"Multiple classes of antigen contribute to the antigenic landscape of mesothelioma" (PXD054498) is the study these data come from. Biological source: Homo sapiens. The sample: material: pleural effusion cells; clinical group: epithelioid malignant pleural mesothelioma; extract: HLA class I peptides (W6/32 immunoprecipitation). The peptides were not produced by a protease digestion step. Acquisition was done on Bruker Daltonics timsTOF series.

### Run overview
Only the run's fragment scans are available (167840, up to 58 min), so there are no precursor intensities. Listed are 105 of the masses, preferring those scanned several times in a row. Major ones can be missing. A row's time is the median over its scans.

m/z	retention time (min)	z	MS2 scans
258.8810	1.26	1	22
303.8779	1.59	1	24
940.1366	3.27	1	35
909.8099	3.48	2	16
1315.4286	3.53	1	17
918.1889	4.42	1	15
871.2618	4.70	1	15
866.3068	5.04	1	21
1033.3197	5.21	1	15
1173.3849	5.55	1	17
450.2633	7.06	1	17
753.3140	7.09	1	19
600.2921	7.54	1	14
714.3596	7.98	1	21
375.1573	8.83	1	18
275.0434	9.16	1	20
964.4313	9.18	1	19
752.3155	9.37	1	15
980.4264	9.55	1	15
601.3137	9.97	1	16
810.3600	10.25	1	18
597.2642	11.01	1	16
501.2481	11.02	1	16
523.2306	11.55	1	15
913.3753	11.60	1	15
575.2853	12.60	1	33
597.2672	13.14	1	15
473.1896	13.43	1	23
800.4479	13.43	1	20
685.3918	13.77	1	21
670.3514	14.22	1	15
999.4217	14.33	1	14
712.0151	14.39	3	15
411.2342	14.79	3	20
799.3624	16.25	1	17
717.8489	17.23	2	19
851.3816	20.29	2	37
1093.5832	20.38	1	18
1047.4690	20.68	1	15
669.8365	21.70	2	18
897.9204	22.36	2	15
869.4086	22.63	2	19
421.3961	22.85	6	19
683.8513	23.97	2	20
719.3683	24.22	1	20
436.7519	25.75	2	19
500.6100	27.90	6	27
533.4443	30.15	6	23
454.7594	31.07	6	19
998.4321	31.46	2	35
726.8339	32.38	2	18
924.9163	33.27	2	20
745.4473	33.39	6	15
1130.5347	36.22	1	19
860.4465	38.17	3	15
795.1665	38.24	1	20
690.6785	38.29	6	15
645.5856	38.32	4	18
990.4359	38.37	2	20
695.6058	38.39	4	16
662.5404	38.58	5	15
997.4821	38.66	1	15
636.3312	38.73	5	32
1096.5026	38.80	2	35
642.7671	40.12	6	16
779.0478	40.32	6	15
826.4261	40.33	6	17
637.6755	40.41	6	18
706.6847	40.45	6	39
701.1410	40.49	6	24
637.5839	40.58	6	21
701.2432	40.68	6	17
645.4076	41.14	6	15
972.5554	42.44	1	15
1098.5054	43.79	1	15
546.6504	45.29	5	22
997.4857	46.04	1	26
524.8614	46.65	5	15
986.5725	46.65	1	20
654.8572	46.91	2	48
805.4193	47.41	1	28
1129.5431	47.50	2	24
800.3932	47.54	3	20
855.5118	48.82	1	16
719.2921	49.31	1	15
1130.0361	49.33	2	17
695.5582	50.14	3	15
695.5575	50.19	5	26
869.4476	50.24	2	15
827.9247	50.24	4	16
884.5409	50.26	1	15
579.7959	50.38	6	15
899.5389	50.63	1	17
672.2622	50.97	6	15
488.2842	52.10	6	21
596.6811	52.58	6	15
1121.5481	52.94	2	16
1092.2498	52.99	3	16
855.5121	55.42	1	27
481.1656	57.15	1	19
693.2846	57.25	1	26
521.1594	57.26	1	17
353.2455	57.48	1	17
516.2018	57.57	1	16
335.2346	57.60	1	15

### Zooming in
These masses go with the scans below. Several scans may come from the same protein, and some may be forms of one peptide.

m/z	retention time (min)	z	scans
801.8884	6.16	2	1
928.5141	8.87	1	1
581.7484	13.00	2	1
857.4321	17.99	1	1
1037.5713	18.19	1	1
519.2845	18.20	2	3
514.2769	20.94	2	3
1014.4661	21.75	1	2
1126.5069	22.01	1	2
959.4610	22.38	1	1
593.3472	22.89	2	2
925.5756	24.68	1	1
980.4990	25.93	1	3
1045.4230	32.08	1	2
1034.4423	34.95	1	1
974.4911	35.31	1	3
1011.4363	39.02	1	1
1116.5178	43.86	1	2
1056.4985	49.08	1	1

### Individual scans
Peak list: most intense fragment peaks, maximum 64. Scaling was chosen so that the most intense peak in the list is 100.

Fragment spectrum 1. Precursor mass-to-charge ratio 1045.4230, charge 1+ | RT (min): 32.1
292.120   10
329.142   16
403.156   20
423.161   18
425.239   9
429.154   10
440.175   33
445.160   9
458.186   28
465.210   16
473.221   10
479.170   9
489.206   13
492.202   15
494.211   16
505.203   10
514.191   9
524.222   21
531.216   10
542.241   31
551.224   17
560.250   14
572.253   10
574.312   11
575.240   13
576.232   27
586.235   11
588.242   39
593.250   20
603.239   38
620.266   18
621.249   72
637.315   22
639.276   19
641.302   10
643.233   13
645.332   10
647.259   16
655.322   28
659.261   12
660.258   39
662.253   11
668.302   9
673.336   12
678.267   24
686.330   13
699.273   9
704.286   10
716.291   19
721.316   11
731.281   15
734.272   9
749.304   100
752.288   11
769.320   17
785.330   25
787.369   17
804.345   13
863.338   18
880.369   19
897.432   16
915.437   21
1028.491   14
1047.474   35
Identified fragments: y5 588.24, y6 716.29, b4 458.19, b5 621.25, b6 678.27, b7 749.30, y6-NH3 699.27, b4-H2O 440.18, b5-H2O 603.24, b6-H2O 660.26, b7-H2O 731.28, b8-NH3 863.34, a5 593.25, a7 721.32, internal EAQ 329.14, internal YGAM 423.16, internal EAQY 492.20
Best hit: EEAQYGAMF
Reliability: 99%

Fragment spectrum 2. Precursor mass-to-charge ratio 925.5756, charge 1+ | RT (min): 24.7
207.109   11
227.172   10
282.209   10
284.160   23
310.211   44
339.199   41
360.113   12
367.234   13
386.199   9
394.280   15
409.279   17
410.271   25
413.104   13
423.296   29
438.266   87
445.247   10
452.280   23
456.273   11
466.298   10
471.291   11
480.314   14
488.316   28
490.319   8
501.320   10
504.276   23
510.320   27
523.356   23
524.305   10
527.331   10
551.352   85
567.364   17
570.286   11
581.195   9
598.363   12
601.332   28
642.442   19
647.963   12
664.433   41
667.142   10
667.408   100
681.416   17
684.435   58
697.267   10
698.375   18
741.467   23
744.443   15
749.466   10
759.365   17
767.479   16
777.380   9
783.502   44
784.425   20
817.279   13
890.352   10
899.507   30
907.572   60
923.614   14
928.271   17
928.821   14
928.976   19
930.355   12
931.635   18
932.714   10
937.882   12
Identified fragments: y4 488.32, y6 684.44, y7 783.50, b4 339.20, b5 438.27, b6 551.35, b7 664.43, y4-NH3 471.29, y6-NH3 667.41, a5 410.27, a6 523.36, p-H2O 907.57, internal PVI 310.21, internal AVPV 367.23, internal VPVI 409.28, internal PVII 423.30, internal PVIIS 510.32
Best hit: AAVPVIISR
Reliability: 95%

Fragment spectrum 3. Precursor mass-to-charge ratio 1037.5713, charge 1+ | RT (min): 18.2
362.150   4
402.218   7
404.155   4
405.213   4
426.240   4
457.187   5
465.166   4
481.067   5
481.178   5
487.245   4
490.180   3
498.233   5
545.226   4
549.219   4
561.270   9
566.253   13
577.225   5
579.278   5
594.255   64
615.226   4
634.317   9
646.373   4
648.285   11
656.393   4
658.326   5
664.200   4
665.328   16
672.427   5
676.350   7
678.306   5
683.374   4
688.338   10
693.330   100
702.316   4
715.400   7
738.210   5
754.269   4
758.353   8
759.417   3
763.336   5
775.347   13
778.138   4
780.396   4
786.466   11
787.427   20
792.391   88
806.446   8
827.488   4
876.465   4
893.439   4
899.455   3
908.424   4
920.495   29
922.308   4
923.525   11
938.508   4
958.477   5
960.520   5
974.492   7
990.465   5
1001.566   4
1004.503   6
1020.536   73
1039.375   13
Identified fragments: y6 672.43, y7 786.47, y8 923.53, b4 481.18, b5 594.26, b6 693.33, b7 792.39, b8 920.50, b5-NH3 577.23, a6 665.33, p-NH3 1020.54
Best hit: NHNDLVVKV
Reliability: 99%

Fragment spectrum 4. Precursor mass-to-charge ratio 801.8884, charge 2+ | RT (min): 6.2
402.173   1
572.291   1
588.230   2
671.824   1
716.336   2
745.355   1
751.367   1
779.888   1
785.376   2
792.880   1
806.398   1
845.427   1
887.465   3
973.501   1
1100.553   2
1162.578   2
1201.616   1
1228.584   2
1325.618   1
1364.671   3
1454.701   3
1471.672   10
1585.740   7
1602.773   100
Identified fragments: y7 887.47, y10 1201.62, y11 1364.67, y12++ 751.37, b3 402.17, b5 588.23, b6 716.34, b9 1100.55, b11++ 671.82, b12 1471.67, b11-NH3 1325.62, b12-NH3 1454.70, p-H2O++ 792.88, p 1602.77
Best hit: THYDAKKQQNQEL
Reliability: 99%

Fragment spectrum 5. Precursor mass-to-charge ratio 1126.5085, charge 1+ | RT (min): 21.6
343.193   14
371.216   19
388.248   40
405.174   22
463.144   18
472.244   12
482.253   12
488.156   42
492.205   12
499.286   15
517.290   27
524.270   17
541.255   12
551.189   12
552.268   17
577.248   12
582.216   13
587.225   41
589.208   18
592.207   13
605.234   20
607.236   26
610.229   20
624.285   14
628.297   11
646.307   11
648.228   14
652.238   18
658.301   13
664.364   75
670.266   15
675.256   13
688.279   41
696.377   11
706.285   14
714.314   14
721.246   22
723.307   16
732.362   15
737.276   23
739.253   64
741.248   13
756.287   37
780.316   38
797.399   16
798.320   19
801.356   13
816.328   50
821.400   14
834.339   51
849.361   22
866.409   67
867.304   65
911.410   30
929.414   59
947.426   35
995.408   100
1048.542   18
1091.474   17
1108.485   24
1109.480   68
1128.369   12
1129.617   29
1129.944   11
Identified fragments: y3 388.25, y4 517.29, y5 664.36, y7 866.41, b4 463.14, b5 610.23, b6 739.25, b7 867.30, b8 995.41, y4-H2O 499.29, y7-NH3 849.36, b5-H2O 592.21, b6-H2O 721.25, a5 582.22, p-H2O 1108.49, p-NH3 1109.48, internal FEQ 405.17
Best hit: MESDFEQKL
Reliability: 99%

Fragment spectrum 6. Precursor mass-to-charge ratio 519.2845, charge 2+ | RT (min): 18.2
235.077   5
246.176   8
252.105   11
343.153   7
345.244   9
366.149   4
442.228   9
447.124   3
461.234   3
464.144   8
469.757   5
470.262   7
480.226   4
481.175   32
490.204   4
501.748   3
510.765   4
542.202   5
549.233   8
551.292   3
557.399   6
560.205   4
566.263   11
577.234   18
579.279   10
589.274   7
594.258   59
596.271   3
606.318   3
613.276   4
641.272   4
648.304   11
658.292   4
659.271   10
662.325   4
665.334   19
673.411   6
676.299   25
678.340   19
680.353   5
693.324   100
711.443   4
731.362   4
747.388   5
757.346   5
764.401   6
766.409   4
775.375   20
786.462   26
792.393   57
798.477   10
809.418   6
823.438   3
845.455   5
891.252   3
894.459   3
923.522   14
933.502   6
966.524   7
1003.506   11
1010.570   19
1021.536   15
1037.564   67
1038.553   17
The same neutral mass as scan 3, at another charge and at about the same time. Shared peaks include that scan's b4, b5, b6, b7, y7 and y8.
Identified fragments: y2 246.18, y3 345.24, y5 557.40, y7 786.46, y8 923.52, b2 252.11, b3 366.15, b4 481.18, b5 594.26, b6 693.32, b7 792.39, b2-NH3 235.08, b4-NH3 464.14, b5-NH3 577.23, b6-NH3 676.30, a5 566.26, a6 665.33, a7 764.40, p 1037.56, internal NDL 343.15, internal NDLV 442.23, p isotope 1038.55
Best hit: NHNDLVVKV
Reliability: 99%

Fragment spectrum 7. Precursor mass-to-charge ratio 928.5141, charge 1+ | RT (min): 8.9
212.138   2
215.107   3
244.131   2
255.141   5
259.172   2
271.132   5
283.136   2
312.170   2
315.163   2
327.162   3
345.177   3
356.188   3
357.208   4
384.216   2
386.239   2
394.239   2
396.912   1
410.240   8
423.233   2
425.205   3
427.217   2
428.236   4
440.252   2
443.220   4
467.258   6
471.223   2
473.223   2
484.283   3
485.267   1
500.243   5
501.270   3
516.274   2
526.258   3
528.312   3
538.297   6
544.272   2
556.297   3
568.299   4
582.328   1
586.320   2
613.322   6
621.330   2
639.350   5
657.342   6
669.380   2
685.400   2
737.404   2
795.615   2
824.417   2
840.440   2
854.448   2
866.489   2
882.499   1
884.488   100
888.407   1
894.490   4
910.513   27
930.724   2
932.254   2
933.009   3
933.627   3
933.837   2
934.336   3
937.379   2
Identified fragments: y5 501.27, y7 685.40, b3 244.13, b4 315.16, b5 428.24, b6 485.27, b7 556.30, b8 657.34, b5-H2O 410.24, b6-H2O 467.26, b7-H2O 538.30, b8-H2O 639.35, a7 528.31, p-H2O 910.51, internal GATP 327.16
Best hit: TAAAIGATPR
Reliability: 99%

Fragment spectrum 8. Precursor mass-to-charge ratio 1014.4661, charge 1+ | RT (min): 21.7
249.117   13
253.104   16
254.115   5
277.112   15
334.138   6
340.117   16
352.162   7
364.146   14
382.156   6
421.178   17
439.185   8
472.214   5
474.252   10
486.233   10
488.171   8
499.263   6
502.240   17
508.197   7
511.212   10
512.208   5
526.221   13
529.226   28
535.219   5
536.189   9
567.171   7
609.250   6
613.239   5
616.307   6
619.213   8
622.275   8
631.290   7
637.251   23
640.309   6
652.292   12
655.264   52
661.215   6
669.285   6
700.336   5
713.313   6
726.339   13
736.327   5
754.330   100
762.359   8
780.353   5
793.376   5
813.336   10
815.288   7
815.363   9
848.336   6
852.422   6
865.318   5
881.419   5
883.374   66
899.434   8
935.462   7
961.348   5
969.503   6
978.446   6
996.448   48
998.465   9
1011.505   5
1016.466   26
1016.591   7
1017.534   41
Identified fragments: y7 762.36, y8 899.43, b3 340.12, b4 439.19, b5 526.22, b6 655.26, b7 754.33, b8 883.37, y8-H2O 881.42, b4-H2O 421.18, b5-H2O 508.20, b6-H2O 637.25, b7-H2O 736.33, a7 726.34, p-H2O 996.45
Best hit: DHSVSEVEL
Reliability: 99%

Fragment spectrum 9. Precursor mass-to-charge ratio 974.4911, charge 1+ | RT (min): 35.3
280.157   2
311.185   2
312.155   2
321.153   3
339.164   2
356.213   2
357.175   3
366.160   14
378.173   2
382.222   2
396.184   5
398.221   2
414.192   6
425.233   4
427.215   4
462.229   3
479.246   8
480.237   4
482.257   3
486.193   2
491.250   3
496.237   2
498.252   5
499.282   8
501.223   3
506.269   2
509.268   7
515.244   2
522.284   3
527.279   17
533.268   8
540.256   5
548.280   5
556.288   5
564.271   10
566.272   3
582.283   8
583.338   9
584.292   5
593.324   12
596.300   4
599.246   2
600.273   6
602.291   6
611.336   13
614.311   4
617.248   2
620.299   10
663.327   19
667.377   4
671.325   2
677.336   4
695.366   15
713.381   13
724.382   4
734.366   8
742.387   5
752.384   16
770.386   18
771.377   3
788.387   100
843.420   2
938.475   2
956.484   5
Identified fragments: y5 533.27, y6 620.30, y8 788.39, b8 713.38, y6-H2O 602.29, b7-H2O 582.28, b8-H2O 695.37, b9-H2O 752.38, p-H2O 956.48, internal PAST 357.18, internal PASTG 414.19, internal PASTGL 527.28
Best hit: SVPASTGLGW
Reliability: 95%

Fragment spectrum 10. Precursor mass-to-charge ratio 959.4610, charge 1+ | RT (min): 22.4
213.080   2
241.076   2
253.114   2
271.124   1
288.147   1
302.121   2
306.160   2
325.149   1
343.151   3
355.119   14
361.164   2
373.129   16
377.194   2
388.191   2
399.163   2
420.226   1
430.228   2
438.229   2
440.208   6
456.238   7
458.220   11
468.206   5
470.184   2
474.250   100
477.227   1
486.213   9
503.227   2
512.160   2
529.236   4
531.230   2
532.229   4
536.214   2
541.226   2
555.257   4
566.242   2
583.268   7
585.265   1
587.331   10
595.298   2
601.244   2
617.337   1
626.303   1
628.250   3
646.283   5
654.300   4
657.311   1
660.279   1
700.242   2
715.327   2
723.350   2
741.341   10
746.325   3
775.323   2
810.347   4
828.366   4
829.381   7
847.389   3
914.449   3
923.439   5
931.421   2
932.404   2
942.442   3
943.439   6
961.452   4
Identified fragments: y3 306.16, y4 377.19, y5 474.25, y6 587.33, b3 373.13, b4 486.21, b5 583.27, b6 654.30, b7 741.34, b8 828.37, y3-H2O 288.15, y5-H2O 456.24, b4-H2O 468.21, b5-NH3 566.24, b8-H2O 810.35, a4 458.22, a6 626.30, p-NH3 942.44, internal PASS 343.15
Best hit: EENIPASSL
Reliability: 99%

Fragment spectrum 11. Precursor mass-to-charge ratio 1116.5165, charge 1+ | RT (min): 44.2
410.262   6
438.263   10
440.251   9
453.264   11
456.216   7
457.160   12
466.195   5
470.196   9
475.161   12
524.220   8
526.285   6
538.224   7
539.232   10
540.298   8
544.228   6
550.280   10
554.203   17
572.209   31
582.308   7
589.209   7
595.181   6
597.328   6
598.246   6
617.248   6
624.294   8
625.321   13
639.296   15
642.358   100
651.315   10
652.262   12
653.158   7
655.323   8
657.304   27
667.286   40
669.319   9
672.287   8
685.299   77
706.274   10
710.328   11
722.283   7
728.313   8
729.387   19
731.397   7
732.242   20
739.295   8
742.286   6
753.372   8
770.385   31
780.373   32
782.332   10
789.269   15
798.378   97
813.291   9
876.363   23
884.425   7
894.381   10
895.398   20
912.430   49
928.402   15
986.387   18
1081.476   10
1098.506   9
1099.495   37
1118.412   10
Identified fragments: y5 642.36, y6 729.39, b4 475.16, b5 572.21, b6 685.30, b7 798.38, b8 912.43, y5-NH3 625.32, b4-H2O 457.16, b5-H2O 554.20, b6-H2O 667.29, b7-H2O 780.37, b8-NH3 895.40, a5 544.23, a6 657.30, a7 770.39, a8 884.43, p-H2O 1098.51, p-NH3 1099.50, internal PIIN 438.26
Best hit: EEESPIINW
Reliability: 99%

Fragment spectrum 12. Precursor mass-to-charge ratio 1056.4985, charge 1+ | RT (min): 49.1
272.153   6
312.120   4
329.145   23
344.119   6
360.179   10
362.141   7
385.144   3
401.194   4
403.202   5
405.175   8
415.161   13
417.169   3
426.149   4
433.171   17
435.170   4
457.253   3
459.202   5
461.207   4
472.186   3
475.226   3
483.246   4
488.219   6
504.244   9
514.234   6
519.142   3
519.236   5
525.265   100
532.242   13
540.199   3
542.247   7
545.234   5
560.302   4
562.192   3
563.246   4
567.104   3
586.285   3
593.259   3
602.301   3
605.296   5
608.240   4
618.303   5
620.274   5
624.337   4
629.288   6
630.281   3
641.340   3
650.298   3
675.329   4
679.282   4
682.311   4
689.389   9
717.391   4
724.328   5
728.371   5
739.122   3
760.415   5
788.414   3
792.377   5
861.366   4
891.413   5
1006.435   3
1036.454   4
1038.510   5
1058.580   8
Identified fragments: y2 329.15, y4 525.27, y5 624.34, b3 362.14, b4 433.17, b5 532.24, b6 629.29, b7 728.37, b8 891.41, b4-H2O 415.16, b5-H2O 514.23, a4 405.18, a5 504.24, p-H2O 1038.51, internal TAV 272.15, internal ETAV 401.19, b6 isotope 630.28
Best hit: METAVPVYF
Reliability: 99%

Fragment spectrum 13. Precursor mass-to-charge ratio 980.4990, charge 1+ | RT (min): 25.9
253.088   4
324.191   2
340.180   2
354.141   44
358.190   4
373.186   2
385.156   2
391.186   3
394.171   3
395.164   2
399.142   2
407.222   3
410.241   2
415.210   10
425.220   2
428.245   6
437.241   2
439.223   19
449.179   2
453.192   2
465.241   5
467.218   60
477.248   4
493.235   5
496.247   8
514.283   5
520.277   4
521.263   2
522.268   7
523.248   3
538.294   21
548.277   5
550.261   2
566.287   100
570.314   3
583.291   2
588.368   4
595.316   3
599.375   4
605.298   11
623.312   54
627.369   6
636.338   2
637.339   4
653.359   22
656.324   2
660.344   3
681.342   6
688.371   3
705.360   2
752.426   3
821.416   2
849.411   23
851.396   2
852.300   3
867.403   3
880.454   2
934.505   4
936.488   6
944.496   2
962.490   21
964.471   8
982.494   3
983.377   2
Identified fragments: y3 358.19, y4 415.21, y5 514.28, y6 627.37, b3 354.14, b4 467.22, b5 566.29, b6 623.31, b8 849.41, y3-H2O 340.18, b5-H2O 548.28, b6-H2O 605.30, a4 439.22, a5 538.29, a6 595.32, a8 821.42, p-H2O 962.49, internal HD 253.09, internal HDLV 465.24
Best hit: THDLVGPEL
Reliability: 99%

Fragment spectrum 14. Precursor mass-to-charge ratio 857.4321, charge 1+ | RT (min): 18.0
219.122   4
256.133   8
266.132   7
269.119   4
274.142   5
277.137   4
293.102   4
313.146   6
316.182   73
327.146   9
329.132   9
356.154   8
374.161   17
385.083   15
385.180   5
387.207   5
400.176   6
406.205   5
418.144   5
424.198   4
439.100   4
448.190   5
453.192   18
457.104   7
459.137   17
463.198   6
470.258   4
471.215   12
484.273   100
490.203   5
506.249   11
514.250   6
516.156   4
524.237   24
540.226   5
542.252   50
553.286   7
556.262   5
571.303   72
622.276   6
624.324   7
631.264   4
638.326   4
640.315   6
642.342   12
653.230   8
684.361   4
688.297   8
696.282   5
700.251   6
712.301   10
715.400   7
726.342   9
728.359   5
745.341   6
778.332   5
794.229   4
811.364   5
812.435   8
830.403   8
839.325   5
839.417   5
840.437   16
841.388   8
Identified fragments: y3 316.18, y5 484.27, y6 571.30, y7 642.34, b4 374.16, b5 471.22, b6 542.25, b8 726.34, y6-H2O 553.29, y7-H2O 624.32, b4-H2O 356.15, b6-H2O 524.24, b7-NH3 622.28, a6 514.25, p-H2O 839.42
Best hit: SQASPAPSL
Reliability: 99%

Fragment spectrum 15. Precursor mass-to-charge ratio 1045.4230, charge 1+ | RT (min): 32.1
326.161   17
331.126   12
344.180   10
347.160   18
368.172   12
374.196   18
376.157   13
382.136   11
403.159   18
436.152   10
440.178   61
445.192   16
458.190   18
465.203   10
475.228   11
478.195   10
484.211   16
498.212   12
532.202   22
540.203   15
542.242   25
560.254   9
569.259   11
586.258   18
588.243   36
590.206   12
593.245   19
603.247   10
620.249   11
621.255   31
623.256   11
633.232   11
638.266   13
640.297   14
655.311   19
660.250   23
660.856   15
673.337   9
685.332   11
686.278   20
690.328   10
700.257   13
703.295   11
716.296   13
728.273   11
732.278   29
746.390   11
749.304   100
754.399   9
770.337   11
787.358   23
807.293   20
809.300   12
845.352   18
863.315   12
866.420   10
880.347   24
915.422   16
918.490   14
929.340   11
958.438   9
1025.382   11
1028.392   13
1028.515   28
Same precursor as scan 1 and at about the same time. Shared peaks include scan 1's b4, b5, b7, y5 and y6.
Identified fragments: y3 368.17, y5 588.24, y6 716.30, y7 787.36, b4 458.19, b5 621.26, b7 749.30, b8 880.35, y7-NH3 770.34, b4-H2O 440.18, b5-H2O 603.25, b6-H2O 660.25, b7-NH3 732.28, b8-NH3 863.32, p-NH3 1028.39
Best hit: EEAQYGAMF
Reliability: 99%

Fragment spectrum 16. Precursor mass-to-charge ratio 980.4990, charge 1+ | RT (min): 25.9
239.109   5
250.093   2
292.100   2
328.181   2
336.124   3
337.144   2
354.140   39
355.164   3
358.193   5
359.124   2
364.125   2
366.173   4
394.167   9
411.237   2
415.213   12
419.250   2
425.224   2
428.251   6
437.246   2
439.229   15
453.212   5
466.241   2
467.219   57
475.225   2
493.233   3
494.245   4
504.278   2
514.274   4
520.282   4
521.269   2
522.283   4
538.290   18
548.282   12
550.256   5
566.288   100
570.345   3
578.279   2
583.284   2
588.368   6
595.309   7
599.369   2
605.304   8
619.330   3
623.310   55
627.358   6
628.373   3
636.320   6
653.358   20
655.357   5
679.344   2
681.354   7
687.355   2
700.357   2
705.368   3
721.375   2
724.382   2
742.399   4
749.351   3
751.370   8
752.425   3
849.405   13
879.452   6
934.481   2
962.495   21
The same precursor as scan 13 and at about the same time. Recurring here: scan 13's b4, b5, b6, b8, y3, y4, y5 and y6.
Identified fragments: y3 358.19, y4 415.21, y5 514.27, y6 627.36, y7 742.40, y8 879.45, b2 239.11, b3 354.14, b4 467.22, b5 566.29, b6 623.31, b8 849.41, y7-H2O 724.38, b5-H2O 548.28, b6-H2O 605.30, a4 439.23, a5 538.29, a6 595.31, p-H2O 962.50, internal DLV 328.18, internal HDL 366.17
Best hit: THDLVGPEL
Reliability: 99%

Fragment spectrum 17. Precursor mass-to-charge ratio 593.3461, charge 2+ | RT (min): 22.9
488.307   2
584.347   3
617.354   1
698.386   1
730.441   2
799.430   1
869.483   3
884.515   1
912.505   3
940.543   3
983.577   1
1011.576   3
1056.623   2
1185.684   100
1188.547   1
Identified fragments: y4 488.31, y5 617.35, y6 730.44, y9 1056.62, b6 698.39, b7 799.43, b8 912.51, b9 1011.58, y7-NH3 869.48, y8-NH3 940.54, a8 884.52, a9 983.58, p-H2O++ 584.35, p 1185.68
Best hit: EVARLETLVR
Reliability: 99%

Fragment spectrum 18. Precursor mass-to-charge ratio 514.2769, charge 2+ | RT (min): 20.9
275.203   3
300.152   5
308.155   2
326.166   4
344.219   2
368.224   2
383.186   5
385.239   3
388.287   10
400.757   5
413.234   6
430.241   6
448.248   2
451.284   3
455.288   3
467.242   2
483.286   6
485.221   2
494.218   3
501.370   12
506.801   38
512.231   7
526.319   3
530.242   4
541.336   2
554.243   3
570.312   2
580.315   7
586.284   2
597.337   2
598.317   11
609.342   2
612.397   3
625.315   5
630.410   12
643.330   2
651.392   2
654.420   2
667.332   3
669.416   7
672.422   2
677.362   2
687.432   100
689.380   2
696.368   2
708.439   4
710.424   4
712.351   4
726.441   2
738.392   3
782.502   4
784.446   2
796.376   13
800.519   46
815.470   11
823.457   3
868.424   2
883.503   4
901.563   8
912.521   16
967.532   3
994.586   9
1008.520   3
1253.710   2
Identified fragments: y3 430.24, y7 815.47, y8 912.52, b6 598.32, b8 823.46, y8-NH3++ 448.25, b7-H2O 677.36, a6 570.31
Best hit: DPKGSLPKW
Reliability: 90%

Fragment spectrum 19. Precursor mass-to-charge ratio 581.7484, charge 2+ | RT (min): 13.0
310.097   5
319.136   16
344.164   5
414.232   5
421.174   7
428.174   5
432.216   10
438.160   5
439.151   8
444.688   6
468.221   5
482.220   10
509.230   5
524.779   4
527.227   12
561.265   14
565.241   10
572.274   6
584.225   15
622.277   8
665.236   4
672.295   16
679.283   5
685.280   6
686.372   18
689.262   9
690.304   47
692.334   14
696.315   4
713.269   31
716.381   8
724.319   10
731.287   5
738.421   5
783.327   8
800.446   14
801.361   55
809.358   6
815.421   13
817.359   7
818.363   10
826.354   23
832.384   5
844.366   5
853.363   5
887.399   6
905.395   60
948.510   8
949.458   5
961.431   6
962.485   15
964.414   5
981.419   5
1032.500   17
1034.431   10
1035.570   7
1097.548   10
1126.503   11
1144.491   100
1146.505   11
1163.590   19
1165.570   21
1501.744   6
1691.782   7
Identified fragments: y2 319.14, y3 432.22, y4 561.27, y5 690.30, y6 818.36, y7 905.40, y8 1034.43, b6 731.29, b7 844.37, b8 981.42, y5-H2O 672.30, y7-H2O 887.40, y7-NH3++ 444.69, b5-H2O 584.23, b6-H2O 713.27, b7-H2O 826.35, b8-NH3 964.41, b8-H2O++ 482.22, internal EELH 509.23
Best hit: QESQEELHY
Reliability: 99%

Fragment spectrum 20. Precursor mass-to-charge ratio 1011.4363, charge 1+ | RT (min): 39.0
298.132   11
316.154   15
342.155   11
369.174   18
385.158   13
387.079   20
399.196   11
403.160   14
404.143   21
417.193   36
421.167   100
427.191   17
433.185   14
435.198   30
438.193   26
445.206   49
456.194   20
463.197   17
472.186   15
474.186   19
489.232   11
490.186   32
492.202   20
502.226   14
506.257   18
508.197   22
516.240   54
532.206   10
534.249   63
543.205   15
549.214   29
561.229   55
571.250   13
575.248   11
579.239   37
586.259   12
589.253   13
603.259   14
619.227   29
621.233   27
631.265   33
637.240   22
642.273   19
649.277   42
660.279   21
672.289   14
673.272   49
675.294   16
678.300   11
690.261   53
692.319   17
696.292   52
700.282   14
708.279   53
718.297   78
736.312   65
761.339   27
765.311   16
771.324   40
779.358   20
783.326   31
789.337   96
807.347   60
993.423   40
Identified fragments: y6 696.29, y7 783.33, b3 316.15, b5 534.25, b6 649.28, b7 736.31, b8 807.35, y7-H2O 765.31, b4-H2O 445.21, b5-H2O 516.24, b6-H2O 631.27, b7-H2O 718.30, b8-H2O 789.34, a5 506.26, a8 779.36, p-H2O 993.42, internal SFAD 421.17
Best hit: EVSFADSAW
Reliability: 99%

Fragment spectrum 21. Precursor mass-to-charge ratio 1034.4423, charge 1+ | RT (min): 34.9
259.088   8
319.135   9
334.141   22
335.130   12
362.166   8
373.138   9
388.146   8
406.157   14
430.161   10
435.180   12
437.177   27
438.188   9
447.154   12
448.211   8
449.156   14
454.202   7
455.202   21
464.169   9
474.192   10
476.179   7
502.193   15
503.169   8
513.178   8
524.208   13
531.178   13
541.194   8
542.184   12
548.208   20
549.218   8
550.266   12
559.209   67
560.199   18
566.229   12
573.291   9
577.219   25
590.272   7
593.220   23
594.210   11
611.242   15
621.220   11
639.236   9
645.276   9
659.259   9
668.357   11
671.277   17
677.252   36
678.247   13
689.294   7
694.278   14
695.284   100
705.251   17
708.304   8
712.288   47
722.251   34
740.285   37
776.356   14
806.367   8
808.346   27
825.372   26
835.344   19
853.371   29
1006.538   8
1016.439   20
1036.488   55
Identified fragments: y6 776.36, b2 259.09, b3 406.16, b5 577.22, b6 740.29, b7 853.37, b4-H2O 502.19, b4-NH3 503.17, b5-H2O 559.21, b5-NH3 560.20, b7-H2O 835.34, a5 549.22, a6 712.29, a7 825.37, p-H2O 1016.44, internal FNG 319.14, internal NGY 335.13, internal NGYL 448.21
Best hit: EEFNGYLY
Reliability: 99%

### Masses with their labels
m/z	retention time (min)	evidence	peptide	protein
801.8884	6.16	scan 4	THYDAKKQQNQEL	NUMA1
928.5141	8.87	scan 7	TAAAIGATPR	NUMA1
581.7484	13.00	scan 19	QESQEELHY	SIGLEC10
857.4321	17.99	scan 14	SQASPAPSL	SIGLEC10 (or a close relative)
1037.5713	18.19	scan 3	NHNDLVVKV	ARMCX1
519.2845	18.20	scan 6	NHNDLVVKV	ARMCX1
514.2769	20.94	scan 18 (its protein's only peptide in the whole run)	DPKGSLPKW	STARD10 (rests on one peptide)
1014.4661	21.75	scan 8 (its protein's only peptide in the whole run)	DHSVSEVEL	RBM15B (rests on one peptide)
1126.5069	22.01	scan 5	MESDFEQKL	DIAPH1
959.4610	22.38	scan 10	EENIPASSL	INTS6
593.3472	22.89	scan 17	EVARLETLVR	NUMA1
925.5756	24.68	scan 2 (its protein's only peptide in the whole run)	AAVPVIISR	DRAP1 (rests on one peptide)
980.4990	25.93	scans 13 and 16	THDLVGPEL	NBEAL2
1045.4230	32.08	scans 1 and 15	EEAQYGAMF	NUMA1
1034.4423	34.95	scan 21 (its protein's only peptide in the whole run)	EEFNGYLY	STARD4 (rests on one peptide)
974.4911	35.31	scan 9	SVPASTGLGW	NBEAL2
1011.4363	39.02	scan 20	EVSFADSAW	NBEAL2
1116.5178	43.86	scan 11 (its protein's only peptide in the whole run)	EEESPIINW	ZRANB1 (rests on one peptide)
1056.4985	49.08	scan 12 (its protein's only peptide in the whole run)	METAVPVYF	NCLN (rests on one peptide)

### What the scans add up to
- Scans 1, 4, 7, 15 and 17: 4 peptides of Nuclear mitotic apparatus protein 1 (NUMA1, Q14980). These scans cover residues 823-831, 915-924, 1619-1631 and 2099-2108 of its 2115 residues.
- Scans 9, 13, 16 and 20: 3 peptides of Neurobeachin-like protein 2 (NBEAL2, Q6ZNJ1). These scans cover residues 669-677, 759-768 and 916-924 of its 2754 residues.
- Scans 14 and 19: 2 peptides of Sialic acid-binding Ig-like lectin 10 (SIGLEC10, Q96LC7). These scans cover residues 466-474 and 659-667 of its 697 residues. 1 of the peptides could also come from a close relative.